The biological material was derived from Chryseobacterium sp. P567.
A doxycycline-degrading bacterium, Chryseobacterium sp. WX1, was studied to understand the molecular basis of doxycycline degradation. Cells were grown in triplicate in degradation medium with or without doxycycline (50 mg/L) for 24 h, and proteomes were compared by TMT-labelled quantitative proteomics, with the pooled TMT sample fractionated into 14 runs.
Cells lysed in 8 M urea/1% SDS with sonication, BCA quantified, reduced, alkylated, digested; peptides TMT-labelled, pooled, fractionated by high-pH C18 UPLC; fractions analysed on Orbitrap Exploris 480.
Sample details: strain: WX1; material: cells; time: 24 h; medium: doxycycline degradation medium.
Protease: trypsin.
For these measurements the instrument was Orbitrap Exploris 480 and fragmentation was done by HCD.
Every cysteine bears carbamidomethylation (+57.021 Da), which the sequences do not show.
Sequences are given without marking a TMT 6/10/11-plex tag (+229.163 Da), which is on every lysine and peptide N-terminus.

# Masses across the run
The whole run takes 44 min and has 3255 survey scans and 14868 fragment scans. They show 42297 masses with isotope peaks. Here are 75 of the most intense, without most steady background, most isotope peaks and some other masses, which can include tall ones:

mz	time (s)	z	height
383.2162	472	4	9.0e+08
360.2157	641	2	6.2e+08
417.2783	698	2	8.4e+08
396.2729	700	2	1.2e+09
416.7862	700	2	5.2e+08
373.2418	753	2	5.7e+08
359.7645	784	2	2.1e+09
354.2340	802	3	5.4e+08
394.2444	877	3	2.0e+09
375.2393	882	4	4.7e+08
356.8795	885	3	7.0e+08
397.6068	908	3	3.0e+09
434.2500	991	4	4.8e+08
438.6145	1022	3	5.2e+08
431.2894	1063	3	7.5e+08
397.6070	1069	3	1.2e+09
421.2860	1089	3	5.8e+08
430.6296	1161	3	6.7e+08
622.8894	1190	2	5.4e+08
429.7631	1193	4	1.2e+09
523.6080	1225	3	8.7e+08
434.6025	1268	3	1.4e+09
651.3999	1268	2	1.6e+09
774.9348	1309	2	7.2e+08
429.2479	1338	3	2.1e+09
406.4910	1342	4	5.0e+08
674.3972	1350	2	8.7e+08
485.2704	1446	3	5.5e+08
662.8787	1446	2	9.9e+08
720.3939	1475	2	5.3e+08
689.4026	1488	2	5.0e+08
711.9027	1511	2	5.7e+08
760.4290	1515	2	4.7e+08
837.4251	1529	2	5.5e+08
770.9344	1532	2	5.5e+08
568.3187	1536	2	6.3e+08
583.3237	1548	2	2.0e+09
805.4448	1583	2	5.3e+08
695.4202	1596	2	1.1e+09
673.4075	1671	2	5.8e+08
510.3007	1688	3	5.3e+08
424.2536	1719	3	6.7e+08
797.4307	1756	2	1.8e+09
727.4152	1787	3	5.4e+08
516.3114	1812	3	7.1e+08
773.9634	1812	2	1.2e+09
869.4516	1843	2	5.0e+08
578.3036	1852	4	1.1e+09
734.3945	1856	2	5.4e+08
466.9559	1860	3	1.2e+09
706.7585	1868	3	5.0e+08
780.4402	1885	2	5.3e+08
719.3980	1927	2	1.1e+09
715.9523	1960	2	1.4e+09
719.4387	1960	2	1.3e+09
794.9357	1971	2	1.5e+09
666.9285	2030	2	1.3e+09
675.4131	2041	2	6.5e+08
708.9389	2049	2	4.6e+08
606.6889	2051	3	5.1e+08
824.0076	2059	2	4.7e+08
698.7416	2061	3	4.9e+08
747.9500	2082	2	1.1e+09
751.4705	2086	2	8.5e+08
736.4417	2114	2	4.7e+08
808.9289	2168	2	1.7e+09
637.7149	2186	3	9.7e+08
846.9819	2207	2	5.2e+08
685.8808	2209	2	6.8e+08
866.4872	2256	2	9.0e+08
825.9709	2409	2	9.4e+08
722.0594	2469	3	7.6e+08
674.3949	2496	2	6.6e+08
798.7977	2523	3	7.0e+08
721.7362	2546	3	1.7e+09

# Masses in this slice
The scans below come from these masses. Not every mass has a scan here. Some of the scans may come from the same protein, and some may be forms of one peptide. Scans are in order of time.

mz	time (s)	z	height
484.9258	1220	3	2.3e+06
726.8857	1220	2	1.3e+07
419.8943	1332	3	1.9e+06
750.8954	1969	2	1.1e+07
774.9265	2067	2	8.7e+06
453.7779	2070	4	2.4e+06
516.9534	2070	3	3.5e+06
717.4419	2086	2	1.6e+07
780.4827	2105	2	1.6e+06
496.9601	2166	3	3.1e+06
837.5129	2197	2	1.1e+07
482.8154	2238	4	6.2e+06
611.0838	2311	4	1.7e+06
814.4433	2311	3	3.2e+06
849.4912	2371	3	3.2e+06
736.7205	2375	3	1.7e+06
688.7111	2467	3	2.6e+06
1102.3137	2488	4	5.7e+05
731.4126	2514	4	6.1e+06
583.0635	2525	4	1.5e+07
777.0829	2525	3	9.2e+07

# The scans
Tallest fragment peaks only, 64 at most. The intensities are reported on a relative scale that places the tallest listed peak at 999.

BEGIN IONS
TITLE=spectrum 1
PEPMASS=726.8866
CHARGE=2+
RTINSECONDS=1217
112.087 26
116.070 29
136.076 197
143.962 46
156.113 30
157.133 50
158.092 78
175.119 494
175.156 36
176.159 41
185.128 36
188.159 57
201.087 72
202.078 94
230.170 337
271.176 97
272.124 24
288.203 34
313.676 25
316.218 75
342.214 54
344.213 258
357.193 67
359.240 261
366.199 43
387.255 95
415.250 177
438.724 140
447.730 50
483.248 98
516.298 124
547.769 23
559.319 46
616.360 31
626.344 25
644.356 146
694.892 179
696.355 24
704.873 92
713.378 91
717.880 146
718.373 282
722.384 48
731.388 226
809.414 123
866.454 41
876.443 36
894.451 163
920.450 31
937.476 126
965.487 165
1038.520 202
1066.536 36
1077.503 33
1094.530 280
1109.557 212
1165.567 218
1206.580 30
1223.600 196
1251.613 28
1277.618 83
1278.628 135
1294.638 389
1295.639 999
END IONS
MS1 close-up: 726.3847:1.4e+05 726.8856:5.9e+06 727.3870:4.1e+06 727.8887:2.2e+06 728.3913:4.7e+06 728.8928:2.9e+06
Possible sequences:
#1 NATQSYAEAIR, 0.99
Source protein: Multicopper oxidase domain-containing protein (QX233_02905, A0AAJ1VIN0, Chryseobacterium gambrini)
Ion assignments:
ion	m/z
y1	175.119
cleaved tag	230.170
precursor-17(2+)	718.373
b8	1094.530
y3	359.240
b1	344.213
b5	731.388
b9	1165.567
y10	1109.557
y9	1038.520
imm(Y)	136.076
b2	415.250
b7	965.487
b6	894.451
b4	644.356
precursor-18(2+)	717.880
y8	937.476
b3	516.298
y7	809.414
y2-17	271.176
a2	387.255
b5-18	713.378
y1-17	158.092
a1	316.218
internal-AE	201.087
y3-17	342.214
internal-AI-28	157.133
y6	722.384
y5	559.319
a6	866.454
b6-18	876.443
a8	1066.536
internal-AI	185.128
y2	288.203
b8-17	1077.503
y8-17	920.450
a4	616.360
imm(R-17)	112.087
b4-18	626.344
internal-AEA	272.124

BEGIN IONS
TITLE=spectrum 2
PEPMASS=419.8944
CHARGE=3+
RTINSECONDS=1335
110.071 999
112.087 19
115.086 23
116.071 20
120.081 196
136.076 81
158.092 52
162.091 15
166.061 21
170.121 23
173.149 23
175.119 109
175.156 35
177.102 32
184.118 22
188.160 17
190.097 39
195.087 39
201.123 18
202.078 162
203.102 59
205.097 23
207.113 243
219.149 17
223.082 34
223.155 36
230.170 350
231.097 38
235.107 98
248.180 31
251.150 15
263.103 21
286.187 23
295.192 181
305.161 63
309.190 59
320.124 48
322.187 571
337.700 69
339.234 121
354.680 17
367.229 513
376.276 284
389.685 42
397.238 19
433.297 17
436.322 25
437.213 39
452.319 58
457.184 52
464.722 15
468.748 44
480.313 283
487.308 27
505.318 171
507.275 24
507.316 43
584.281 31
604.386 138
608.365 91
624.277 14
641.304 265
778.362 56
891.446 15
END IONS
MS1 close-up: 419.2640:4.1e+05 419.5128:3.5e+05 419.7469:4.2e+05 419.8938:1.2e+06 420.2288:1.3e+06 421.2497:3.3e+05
Possible sequences:
#1 HLHGFDFR, 0.99
Source protein: Multicopper oxidase domain-containing protein (QX233_02905, A0AAJ1VIN0, Chryseobacterium gambrini)
Ion assignments:
ion	m/z
imm(H)	110.071
y2	322.187
b1	367.229
cleaved tag	230.170
b2	480.313
y5	641.304
imm(F)	120.081
a1	339.234
y1	175.119
internal-FD-28	235.107
b4(2+)	337.700
y2-17	305.161
b3(2+)	309.190
a2	452.319
y6	778.362
internal-HGFD	457.184
y1-17	158.092
internal-GFD	320.124
b6(2+)	468.748
y6(2+)	389.685
internal-HG	195.087
y3	437.213
internal-LH-28	223.155
internal-GF-28	177.102
y4	584.281
internal-GF	205.097
b1(2+)	184.118
internal-FD	263.103
imm(R-17)	112.087
y7	891.446
internal-LH	251.150
y5-17	624.277

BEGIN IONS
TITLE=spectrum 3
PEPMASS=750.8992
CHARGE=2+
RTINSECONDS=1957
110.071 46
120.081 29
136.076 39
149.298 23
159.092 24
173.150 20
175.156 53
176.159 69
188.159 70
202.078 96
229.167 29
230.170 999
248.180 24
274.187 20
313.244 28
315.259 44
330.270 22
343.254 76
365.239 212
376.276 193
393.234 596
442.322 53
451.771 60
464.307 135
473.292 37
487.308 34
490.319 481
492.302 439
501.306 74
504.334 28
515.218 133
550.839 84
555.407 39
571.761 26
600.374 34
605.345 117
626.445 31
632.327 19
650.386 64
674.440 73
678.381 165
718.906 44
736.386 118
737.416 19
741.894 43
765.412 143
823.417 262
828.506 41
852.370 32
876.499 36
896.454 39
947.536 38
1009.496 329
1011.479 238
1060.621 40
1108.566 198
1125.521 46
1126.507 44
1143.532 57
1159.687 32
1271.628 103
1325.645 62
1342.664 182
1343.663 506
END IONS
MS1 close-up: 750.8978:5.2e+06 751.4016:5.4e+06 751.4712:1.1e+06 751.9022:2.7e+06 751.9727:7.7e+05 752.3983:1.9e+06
Possible sequences:
#1 YVWSMDNK, 0.99
Source protein: Multicopper oxidase domain-containing protein (QX233_02905, A0AAJ1VIN0, Chryseobacterium gambrini)
Ion assignments:
ion	m/z
cleaved tag	230.170
b1	393.234
y2	490.319
b2	492.302
y6	1009.496
y5	823.417
b6	1011.479
a1	365.239
y7	1108.566
y1	376.276
b3	678.381
b4	765.412
a2	464.307
y4	736.386
y3	605.345
a3	650.386
b7	1125.521
precursor-18(2+)	741.894
b5	896.454
imm(Y)	136.076
y2-17	473.292
imm(W)	159.092
a4	737.416

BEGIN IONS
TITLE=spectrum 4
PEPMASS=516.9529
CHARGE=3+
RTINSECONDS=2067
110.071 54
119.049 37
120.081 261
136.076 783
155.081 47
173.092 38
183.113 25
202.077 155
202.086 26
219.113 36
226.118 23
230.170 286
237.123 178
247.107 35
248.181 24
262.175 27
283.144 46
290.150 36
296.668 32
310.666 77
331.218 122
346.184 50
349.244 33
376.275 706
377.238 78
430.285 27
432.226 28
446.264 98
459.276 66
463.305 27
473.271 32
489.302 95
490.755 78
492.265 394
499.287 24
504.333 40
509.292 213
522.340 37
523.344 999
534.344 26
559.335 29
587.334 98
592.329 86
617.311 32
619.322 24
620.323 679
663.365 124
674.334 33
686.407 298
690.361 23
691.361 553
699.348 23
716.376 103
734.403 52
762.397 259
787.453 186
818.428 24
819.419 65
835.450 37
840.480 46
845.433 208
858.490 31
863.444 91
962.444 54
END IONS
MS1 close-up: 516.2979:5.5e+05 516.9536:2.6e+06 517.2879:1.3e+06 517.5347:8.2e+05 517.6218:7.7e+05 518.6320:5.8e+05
Possible sequences:
#1 FDQAATYFK, 0.99
Source protein: Tetratricopeptide repeat protein (EU348_00025, A0A411DH07, Chryseobacterium indologenes)
Ion assignments:
ion	m/z
y2	523.344
imm(Y)	136.076
y1	376.275
b3	620.323
b4	691.361
b2	492.265
y3	686.407
cleaved tag	230.170
imm(F)	120.081
b5	762.397
b6-18	845.433
y4	787.453
a4	663.365
b6	863.444
a3	592.329
b1	377.238
a5	734.403
internal-AT-18	155.081
y5-18	840.480
internal-AT	173.092
a6	835.450
b4-17	674.334
a1	349.244
y5	858.490
y2(2+)	262.175

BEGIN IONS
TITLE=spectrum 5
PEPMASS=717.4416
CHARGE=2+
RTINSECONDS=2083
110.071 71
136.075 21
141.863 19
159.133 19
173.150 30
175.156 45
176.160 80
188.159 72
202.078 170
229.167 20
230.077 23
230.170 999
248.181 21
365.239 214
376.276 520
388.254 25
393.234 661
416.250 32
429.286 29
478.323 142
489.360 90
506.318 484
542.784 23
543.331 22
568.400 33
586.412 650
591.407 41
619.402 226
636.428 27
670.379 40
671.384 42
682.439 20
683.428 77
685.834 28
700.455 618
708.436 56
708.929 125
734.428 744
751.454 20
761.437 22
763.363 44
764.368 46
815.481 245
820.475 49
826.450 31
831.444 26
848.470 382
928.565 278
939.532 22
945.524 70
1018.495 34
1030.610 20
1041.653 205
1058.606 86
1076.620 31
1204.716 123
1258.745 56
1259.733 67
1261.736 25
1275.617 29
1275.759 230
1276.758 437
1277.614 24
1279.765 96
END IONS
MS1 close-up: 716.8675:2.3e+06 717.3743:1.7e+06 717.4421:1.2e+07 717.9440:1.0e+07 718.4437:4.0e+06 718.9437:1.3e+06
Possible sequences:
#1 YIIDNPLK, 0.99
Source protein: Glutamyl-tRNA reductase (hemA, A0A0N0ZV39, Chryseobacterium indologenes)
Ion assignments:
ion	m/z
cleaved tag	230.170
b4	734.428
b1	393.234
y3	586.412
y4	700.455
y1	376.276
b2	506.318
b5	848.470
y6	928.565
y5	815.481
b3	619.402
a1	365.239
y7	1041.653
a2	478.323
precursor-17(2+)	708.929
y2	489.360
b7	1058.606
y4-17	683.428
b6	945.524
precursor-18(2+)	708.436
a5	820.475
a3	591.407
y3-18	568.400
b5-17	831.444
internal-DN	230.077
imm(Y)	136.075
a7	1030.610

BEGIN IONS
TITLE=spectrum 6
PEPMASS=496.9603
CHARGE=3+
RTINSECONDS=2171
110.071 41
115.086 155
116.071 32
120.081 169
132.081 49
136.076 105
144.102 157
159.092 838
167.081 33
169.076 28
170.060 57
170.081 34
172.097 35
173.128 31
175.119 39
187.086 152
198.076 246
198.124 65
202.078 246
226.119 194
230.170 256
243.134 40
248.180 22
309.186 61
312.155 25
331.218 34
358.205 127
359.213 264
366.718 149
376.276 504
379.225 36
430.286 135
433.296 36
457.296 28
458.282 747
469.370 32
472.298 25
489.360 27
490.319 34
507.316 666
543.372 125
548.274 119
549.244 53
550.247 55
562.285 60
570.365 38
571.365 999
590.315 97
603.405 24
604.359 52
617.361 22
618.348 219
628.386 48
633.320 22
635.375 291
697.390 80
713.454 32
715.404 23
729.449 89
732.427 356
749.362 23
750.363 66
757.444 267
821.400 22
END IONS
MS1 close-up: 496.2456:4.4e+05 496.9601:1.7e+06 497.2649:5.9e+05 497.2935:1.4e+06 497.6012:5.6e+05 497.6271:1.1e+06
Possible sequences:
#1 EVLWPQMK, 0.50
#2 EVIWPQMK, 0.50
The I/L forms fit the peaks equally well.
Source protein: G-D-S-L family lipolytic protein (EU348_09470, A0A411DM09, Chryseobacterium indologenes)
Ion assignments, taking the likeliest candidate:
ion	m/z
b3	571.365
imm(W)	159.092
b2	458.282
y2	507.316
y1	376.276
y4	732.427
y3	635.375
b4	757.444
b1	359.213
cleaved tag	230.170
y3-17	618.348
internal-PQ	226.119
y4(2+)	366.718
a2	430.286
y4-17(2+)	358.205
a3	543.372
a4	729.449
internal-PQ-28	198.124
a1	331.218
y4-17	715.404
y3-18	617.361

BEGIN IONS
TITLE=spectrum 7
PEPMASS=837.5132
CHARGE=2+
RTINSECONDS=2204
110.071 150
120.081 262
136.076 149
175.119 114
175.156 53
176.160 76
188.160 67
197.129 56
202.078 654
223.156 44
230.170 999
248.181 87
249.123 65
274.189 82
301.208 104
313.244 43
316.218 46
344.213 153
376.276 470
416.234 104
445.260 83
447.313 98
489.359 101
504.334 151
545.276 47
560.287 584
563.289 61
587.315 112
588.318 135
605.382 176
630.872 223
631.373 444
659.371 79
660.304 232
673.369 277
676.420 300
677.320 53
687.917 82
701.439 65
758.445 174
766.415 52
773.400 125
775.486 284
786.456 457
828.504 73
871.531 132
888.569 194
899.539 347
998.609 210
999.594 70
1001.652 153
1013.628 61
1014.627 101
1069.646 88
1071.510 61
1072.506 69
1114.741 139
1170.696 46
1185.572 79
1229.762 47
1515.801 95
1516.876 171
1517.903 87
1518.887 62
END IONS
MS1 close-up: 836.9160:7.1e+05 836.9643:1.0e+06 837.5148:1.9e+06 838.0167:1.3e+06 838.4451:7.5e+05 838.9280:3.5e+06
Possible sequences:
#1 NTDILIVATGAK, 0.99
Source protein: Glutamyl-tRNA reductase (hemA, A0A0N0ZV39, Chryseobacterium indologenes)
Ion assignments:
ion	m/z
cleaved tag	230.170
b3	560.287
y1	376.276
b5	786.456
b6	899.539
y5	676.420
y6	775.486
b4	673.369
b7	998.609
y7	888.569
y4	605.382
b1	344.213
y8	1001.652
y3	504.334
y9	1114.741
y2	447.313
b8	1069.646
b2	445.260
precursor-18(2+)	828.504
y10	1229.762
b9	1170.696
a1	316.218

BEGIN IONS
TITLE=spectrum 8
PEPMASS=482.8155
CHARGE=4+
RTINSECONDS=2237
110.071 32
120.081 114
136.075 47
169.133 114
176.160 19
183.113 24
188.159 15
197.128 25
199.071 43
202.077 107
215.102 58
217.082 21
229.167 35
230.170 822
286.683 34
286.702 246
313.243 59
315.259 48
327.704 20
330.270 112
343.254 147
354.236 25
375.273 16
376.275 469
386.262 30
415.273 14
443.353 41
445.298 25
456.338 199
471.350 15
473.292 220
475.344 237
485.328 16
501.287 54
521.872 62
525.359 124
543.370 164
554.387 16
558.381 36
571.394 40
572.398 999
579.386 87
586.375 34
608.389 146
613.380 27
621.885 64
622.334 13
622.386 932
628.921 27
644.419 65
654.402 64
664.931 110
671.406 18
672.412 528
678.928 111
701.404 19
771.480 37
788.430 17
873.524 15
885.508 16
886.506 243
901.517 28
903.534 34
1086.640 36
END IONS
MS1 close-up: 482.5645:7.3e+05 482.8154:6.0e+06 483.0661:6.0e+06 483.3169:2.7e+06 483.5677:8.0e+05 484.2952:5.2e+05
Possible sequences:
#1 ILSEVDKIPVK, 0.99
Source protein: a variant or close relative of Multicopper oxidase domain-containing protein (QX233_02905, A0AAJ1VIN0, Chryseobacterium gambrini)
Ion assignments:
ion	m/z
y3	572.398
b7(2+)	622.386
cleaved tag	230.170
b4	672.412
y1	376.275
y3(2+)	286.702
b6	886.506
y2	475.344
internal-DK	473.292
b2	456.338
b3	543.370
b1	343.254
b3-18	525.359
internal-PV-28	169.133
b8(2+)	678.928
y6(2+)	579.386
a4	644.419
b4-18	654.402
y5(2+)	521.872
internal-VD	215.102
a1	315.259
internal-SE-18	199.071
internal-KI-28	443.353
b5	771.480
internal-DKI	586.375
b7-18(2+)	613.380
y7(2+)	628.921
internal-PV	197.128
internal-DK-28	445.298
internal-SE	217.082
internal-EVDK	701.404
y3-18	554.387
internal-KI	471.350

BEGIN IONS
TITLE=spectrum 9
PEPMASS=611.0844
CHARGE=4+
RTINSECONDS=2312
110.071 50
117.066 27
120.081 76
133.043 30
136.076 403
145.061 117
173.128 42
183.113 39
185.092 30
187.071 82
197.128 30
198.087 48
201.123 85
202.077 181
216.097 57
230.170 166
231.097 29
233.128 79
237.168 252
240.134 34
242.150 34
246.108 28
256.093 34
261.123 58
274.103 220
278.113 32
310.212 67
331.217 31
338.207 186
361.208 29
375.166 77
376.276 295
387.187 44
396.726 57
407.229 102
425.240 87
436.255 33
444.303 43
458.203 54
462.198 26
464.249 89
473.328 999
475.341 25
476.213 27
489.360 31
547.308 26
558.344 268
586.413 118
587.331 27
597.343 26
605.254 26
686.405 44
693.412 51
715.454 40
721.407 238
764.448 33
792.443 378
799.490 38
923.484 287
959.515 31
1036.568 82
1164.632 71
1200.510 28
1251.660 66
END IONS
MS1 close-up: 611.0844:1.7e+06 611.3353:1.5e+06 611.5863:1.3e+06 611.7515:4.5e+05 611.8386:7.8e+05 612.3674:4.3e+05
Possible sequences:
#1 TLNYAMLQSPYNTELPK, 0.99
Source protein: Multicopper oxidase domain-containing protein (QX233_02905, A0AAJ1VIN0, Chryseobacterium gambrini)
Ion assignments:
ion	m/z
y2	473.328
imm(Y)	136.076
b5	792.443
y1	376.276
b6	923.484
b3	558.344
y2(2+)	237.168
b4	721.407
cleaved tag	230.170
y3	586.413
b7	1036.568
internal-PY-28	233.128
internal-PYN	375.166
b8	1164.632
b9	1251.660
internal-PY	261.123
internal-QS	216.097
a4	693.412
internal-QS-18	198.087
b2	444.303
y4	715.454
internal-LQ	242.150
a5	764.448
internal-NY	278.113
b1	331.217
internal-SP	185.092
internal-TE	231.097
internal-QSPY	476.213
y7(2+)	547.308
internal-SPYN	462.198
internal-PYNTE	605.254

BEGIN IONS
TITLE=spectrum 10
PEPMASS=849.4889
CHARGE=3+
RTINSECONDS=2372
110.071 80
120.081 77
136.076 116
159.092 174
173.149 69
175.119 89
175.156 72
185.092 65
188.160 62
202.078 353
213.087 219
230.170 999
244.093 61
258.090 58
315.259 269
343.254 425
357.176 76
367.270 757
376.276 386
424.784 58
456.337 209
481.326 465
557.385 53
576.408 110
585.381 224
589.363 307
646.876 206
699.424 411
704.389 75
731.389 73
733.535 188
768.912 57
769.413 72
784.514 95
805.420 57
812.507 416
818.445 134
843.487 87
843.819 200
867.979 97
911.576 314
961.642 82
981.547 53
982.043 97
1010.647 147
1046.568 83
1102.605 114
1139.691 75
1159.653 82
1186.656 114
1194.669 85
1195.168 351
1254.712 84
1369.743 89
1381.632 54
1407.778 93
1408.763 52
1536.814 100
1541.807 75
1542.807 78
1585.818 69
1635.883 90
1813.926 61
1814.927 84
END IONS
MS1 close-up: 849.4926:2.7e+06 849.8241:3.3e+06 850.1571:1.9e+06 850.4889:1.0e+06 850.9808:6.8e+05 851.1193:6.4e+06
Possible sequences:
#1 ILENLVVEDDTDIDKK, 0.99
Source protein: DNA topoisomerase (ATP-hydrolyzing) (EU348_10410, A0A411DMR6, Chryseobacterium indologenes)
Ion assignments:
ion	m/z
cleaved tag	230.170
y2(2+)	367.270
y4(2+)	481.326
b1	343.254
b5	812.507
b4	699.424
y1	376.276
b6	911.576
y6(2+)	589.363
a1	315.259
b3	585.381
b2	456.337
y7(2+)	646.876
precursor-17(3+)	843.819
y2	733.535
b7	1010.647
y10(2+)	818.445
y15(2+)	1102.605
y9	1536.814
y11(2+)	867.979
y13(2+)+i	982.043
a5	784.514
y8	1407.778
y10	1635.883
b10	1369.743
precursor-18(3+)	843.487
b9	1254.712
b14+i	1814.927
y4	961.642
internal-LEN	357.176
b8	1139.691
y8(2+)	704.389
y9(2+)+i	769.413
b12	1585.818
b14	1813.926
internal-EN	244.093
y3(2+)	424.784
y9(2+)	768.912
y13(2+)	981.547
a3	557.385

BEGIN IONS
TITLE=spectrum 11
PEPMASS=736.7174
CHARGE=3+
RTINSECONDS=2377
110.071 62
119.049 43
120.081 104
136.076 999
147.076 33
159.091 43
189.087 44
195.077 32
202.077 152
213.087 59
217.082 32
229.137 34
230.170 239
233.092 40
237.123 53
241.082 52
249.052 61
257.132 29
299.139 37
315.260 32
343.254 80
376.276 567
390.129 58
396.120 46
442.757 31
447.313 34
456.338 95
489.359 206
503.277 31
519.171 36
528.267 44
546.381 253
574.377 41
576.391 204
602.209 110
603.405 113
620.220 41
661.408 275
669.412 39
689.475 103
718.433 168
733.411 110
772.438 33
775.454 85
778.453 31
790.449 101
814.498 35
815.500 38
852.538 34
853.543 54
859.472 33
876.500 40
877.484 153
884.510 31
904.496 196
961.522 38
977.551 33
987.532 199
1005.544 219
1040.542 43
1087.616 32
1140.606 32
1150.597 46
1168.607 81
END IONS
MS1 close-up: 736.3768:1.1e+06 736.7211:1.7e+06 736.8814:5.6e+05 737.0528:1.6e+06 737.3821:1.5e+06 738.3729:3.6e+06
Possible sequences:
#1 ILFN[Deamidated]GETYYSEN[Deamidated]GLK, 0.99
Source protein: DNA topoisomerase (ATP-hydrolyzing) (EU348_10410, A0A411DMR6, Chryseobacterium indologenes)
Ion assignments:
ion	m/z
imm(Y)	136.076
y1	376.276
y4	661.408
y3	546.381
cleaved tag	230.170
b7	1005.544
y2	489.359
b7-18	987.532
b6	904.496
b4	718.433
y6	877.484
b3	603.405
imm(F)	120.081
y5	790.449
b2	456.338
b5	775.454
b8	1168.607
b1	343.254
b8-18	1150.597
internal-SE-28	189.087
y7	1040.542
a6	876.500
y6-18	859.472
y5-18	772.438
a7	977.551
a8	1140.606
a1	315.260
internal-SE	217.082

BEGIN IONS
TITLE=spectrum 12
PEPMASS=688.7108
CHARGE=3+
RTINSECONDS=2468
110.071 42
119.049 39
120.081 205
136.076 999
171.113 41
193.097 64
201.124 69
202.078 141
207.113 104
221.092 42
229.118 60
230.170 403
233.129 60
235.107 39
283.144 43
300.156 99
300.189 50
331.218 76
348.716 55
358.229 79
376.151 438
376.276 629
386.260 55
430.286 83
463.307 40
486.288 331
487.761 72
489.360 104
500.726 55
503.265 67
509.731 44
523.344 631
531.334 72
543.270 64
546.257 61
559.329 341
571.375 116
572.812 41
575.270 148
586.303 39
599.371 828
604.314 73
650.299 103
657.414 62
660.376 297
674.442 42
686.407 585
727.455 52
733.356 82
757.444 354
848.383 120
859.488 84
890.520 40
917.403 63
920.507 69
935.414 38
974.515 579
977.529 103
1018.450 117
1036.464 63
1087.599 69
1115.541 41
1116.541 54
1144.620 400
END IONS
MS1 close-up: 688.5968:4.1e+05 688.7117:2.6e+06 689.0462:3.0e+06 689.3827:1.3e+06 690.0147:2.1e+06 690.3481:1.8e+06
Possible sequences:
#1 QQLPYDLGYAYFK, 0.99
Source protein: Tetratricopeptide repeat protein (EU348_00025, A0A411DH07, Chryseobacterium indologenes)
Ion assignments:
ion	m/z
imm(Y)	136.076
b3	599.371
y2	523.344
y1	376.276
y3	686.407
b6	974.515
internal-PYD	376.151
cleaved tag	230.170
b8	1144.620
y4	757.444
b2	486.288
imm(F)	120.081
a3	571.375
internal-YA-28	207.113
y6	977.529
b5	859.488
b1	358.229
y5	920.507
b7	1087.599
internal-DL-28	201.124
internal-GY-28	193.097
internal-PYDLG	546.257
internal-DL	229.118
internal-GY	221.092
internal-LG	171.113
internal-YA	235.107

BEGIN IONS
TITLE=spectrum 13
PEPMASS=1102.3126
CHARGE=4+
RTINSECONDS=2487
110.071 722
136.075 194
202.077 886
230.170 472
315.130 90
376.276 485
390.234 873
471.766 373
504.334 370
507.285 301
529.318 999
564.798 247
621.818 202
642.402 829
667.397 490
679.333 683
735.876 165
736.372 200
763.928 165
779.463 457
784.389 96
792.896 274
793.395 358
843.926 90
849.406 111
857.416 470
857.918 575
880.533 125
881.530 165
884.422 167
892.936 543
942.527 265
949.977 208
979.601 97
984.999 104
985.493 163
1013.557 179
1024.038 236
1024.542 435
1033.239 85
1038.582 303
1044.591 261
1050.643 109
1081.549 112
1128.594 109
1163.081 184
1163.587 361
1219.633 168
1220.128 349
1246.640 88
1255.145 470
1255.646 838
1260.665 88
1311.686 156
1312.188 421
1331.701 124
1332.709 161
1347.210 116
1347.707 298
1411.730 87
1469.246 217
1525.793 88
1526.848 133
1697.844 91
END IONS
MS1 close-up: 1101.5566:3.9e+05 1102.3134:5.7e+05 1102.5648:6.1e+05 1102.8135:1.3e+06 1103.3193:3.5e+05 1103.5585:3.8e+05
Possible sequences:
#1 LADIHYAN[Deamidated]NDLNEAIAIYDKNEDATDYTLYQK, 0.95
Source protein: Tetratricopeptide repeat protein (EU348_00025, A0A411DH07, Chryseobacterium indologenes)
Ion assignments:
ion	m/z
b3	529.318
b5(2+)	390.234
y17(2+)+i	1255.646
b4	642.402
imm(H)	110.071
b10(2+)	679.333
b13(2+)+i	857.918
b14(2+)	892.936
y3	667.397
y1	376.276
cleaved tag	230.170
b13(2+)	857.416
y17(2+)	1255.145
b5	779.463
y13(2+)+i	1024.542
y18(2+)+i	1312.188
b6(2+)	471.766
y2	504.334
y15(2+)+i	1163.587
b12(2+)+i	793.395
y16(2+)+i	1220.128
b7(2+)	507.285
y19(2+)+i	1347.707
b12(2+)	792.896
b6	942.527
y6	1044.591
b8(2+)	564.798
y13(2+)	1024.038
b9(2+)	621.818
b11(2+)+i	736.372
imm(Y)	136.075
y15(2+)	1163.081
b7	1013.557
y16(2+)	1219.633
b14-17(2+)	884.422
b11(2+)	735.876
y5	881.530
b16(2+)+i	985.493
y9+i	1332.709
y18(2+)	1311.686
y9	1331.701
y19(2+)	1347.210
y14(2+)	1081.549
b8	1128.594
b16(2+)	984.999
b12-17(2+)	784.389
internal-NEA	315.130
y17-17(2+)	1246.640
y8	1260.665
y20(2+)	1411.730

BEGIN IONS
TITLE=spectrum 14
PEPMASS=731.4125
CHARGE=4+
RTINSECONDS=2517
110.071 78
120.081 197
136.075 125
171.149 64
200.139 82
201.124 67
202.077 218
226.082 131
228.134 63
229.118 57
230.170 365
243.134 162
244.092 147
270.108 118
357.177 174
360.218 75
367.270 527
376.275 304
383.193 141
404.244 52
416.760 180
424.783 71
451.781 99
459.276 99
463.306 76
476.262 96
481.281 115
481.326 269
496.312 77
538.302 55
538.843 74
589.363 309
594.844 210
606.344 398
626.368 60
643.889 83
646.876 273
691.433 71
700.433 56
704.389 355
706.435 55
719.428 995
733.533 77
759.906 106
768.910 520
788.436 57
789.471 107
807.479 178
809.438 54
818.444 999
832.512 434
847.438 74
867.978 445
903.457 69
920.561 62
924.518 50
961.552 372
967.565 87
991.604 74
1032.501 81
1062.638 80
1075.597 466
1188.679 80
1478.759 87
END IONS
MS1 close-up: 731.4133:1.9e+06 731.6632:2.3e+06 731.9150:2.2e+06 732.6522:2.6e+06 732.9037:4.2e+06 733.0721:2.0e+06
Compared with scan 10, this peptide measures about 376.18 Da heavier. Shared peaks include scan 10's y3(2+), y4(2+), y6(2+), y7(2+), y8(2+), y9(2+), y10(2+) and y11(2+). Moved by the same mass: that scan's b1 to 719.428 (b4 here), b2 to 832.512 (b5 here), b3 to 961.552 (b6 here), b4 to 1075.597 (b7 here), b5 to 1188.679 (b8 here).
Possible sequences:
#1 QTFILENLVVEDDTDIDKK, 0.99
Source protein: DNA topoisomerase (ATP-hydrolyzing) (EU348_10410, A0A411DMR6, Chryseobacterium indologenes)
Ion assignments:
ion	m/z
y10(2+)	818.444
b4	719.428
y2(2+)	367.270
y9(2+)	768.910
b7	1075.597
y11(2+)	867.978
b5	832.512
b3	606.344
b6	961.552
cleaved tag	230.170
y8(2+)	704.389
y6(2+)	589.363
y1	376.275
y7(2+)	646.876
y4(2+)	481.326
imm(F)	120.081
internal-LEN	357.177
internal-LE	243.134
internal-EN	244.092
internal-EN-18	226.082
y9-18(2+)	759.906
b2	459.276
internal-NL-28	200.139
b8	1188.679
y2	733.533
y5(2+)	538.843
a4	691.433
y3(2+)	424.783
internal-VE-28	201.124
internal-NL	228.134
internal-VE	229.118
y10-18(2+)	809.438
y12(2+)	924.518

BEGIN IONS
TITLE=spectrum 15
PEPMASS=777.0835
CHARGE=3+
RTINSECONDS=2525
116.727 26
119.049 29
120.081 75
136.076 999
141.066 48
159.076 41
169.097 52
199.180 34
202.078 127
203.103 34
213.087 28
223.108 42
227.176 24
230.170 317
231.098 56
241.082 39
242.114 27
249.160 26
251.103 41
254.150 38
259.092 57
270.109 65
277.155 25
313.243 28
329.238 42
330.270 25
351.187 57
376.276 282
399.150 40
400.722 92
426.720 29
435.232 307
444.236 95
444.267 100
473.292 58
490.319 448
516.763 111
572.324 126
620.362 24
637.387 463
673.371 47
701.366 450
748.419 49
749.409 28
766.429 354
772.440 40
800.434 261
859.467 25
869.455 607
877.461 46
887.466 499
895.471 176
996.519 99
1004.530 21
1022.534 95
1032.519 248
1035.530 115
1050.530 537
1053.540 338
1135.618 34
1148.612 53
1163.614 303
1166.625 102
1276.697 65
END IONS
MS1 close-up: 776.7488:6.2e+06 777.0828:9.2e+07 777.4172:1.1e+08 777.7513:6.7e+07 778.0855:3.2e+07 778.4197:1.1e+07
Possible sequences:
#1 VDQEVSYLLGTEEFNK, 0.99
Source protein: Tetratricopeptide repeat protein (EU348_00025, A0A411DH07, Chryseobacterium indologenes)
Ion assignments:
ion	m/z
imm(Y)	136.076
b6-18	869.455
b7	1050.530
b6	887.466
y3	637.387
b4	701.366
y2	490.319
y4	766.429
y7	1053.540
cleaved tag	230.170
b8	1163.614
y1	376.276
b5	800.434
b7-18	1032.519
y5	895.471
b3	572.324
y7-18	1035.530
y8	1166.625
b2	444.267
y6	996.519
a7	1022.534
imm(F)	120.081
b9	1276.697
y2-17	473.292
internal-EE	259.092
internal-TE	231.098
y8-18	1148.612
y4-18	748.419
internal-GT-18	141.066
a4	673.371
y5-18	877.461
b1	329.238
internal-SY-28	223.108
internal-SY	251.103
internal-GT	159.076
a5	772.440
internal-EE-18	241.082
internal-TE-28	203.103
internal-LL-28	199.180
a8	1135.618
internal-TE-18	213.087
y4-17	749.409
internal-YL-28	249.160
a6	859.467
internal-YL	277.155
y3-17	620.362
internal-LL	227.176

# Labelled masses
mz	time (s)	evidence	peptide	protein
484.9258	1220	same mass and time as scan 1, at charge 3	NATQSYAEAIR	Multicopper oxidase domain-containing protein (A0AAJ1VIN0)
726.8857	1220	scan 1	NATQSYAEAIR	Multicopper oxidase domain-containing protein (A0AAJ1VIN0)
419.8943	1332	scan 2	HLHGFDFR	Multicopper oxidase domain-containing protein (A0AAJ1VIN0)
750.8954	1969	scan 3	YVWSMDNK	Multicopper oxidase domain-containing protein (A0AAJ1VIN0)
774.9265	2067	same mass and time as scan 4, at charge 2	FDQAATYFK	Tetratricopeptide repeat protein (A0A411DH07)
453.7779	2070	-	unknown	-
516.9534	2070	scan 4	FDQAATYFK	Tetratricopeptide repeat protein (A0A411DH07)
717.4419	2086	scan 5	YIIDNPLK	hemA
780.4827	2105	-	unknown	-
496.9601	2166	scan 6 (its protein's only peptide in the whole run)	EVLWPQMK (I or L uncertain)	G-D-S-L family lipolytic protein (A0A411DM09) (rests on one peptide)
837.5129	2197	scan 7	NTDILIVATGAK	hemA
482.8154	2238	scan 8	ILSEVDKIPVK	a variant or close relative of Multicopper oxidase domain-containing protein (A0AAJ1VIN0)
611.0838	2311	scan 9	TLNYAMLQSPYNTELPK	Multicopper oxidase domain-containing protein (A0AAJ1VIN0)
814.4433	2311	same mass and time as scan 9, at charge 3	TLNYAMLQSPYNTELPK	Multicopper oxidase domain-containing protein (A0AAJ1VIN0)
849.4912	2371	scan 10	ILENLVVEDDTDIDKK	DNA topoisomerase (ATP-hydrolyzing) (A0A411DMR6)
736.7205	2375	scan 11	ILFN[Deamidated]GETYYSEN[Deamidated]GLK	DNA topoisomerase (ATP-hydrolyzing) (A0A411DMR6)
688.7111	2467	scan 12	QQLPYDLGYAYFK	Tetratricopeptide repeat protein (A0A411DH07)
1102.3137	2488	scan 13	LADIHYAN[Deamidated]NDLNEAIAIYDKNEDATDYTLYQK	Tetratricopeptide repeat protein (A0A411DH07)
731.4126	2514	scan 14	QTFILENLVVEDDTDIDKK	DNA topoisomerase (ATP-hydrolyzing) (A0A411DMR6)
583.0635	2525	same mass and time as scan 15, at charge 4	VDQEVSYLLGTEEFNK	Tetratricopeptide repeat protein (A0A411DH07)
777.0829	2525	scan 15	VDQEVSYLLGTEEFNK	Tetratricopeptide repeat protein (A0A411DH07)

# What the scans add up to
- Scans 1, 2, 3, 8 and 9: 5 peptides of Multicopper oxidase domain-containing protein (QX233_02905, A0AAJ1VIN0, Chryseobacterium gambrini) or of its close relatives.
- Scans 4, 12, 13 and 15: 4 peptides of Tetratricopeptide repeat protein (EU348_00025, A0A411DH07, Chryseobacterium indologenes). These scans cover residues 430-445, 504-516, 520-528 and 546-577 of its 987 residues.
- Scans 5 and 7: 2 peptides of Glutamyl-tRNA reductase (hemA, A0A0N0ZV39, Chryseobacterium indologenes). These scans cover residues 249-260 and 393-400 of its 424 residues.
- Scans 10, 11 and 14: 3 peptides of DNA topoisomerase (ATP-hydrolyzing) (EU348_10410, A0A411DMR6, Chryseobacterium indologenes). These scans cover residues 201-215 and 602-620 of its 628 residues.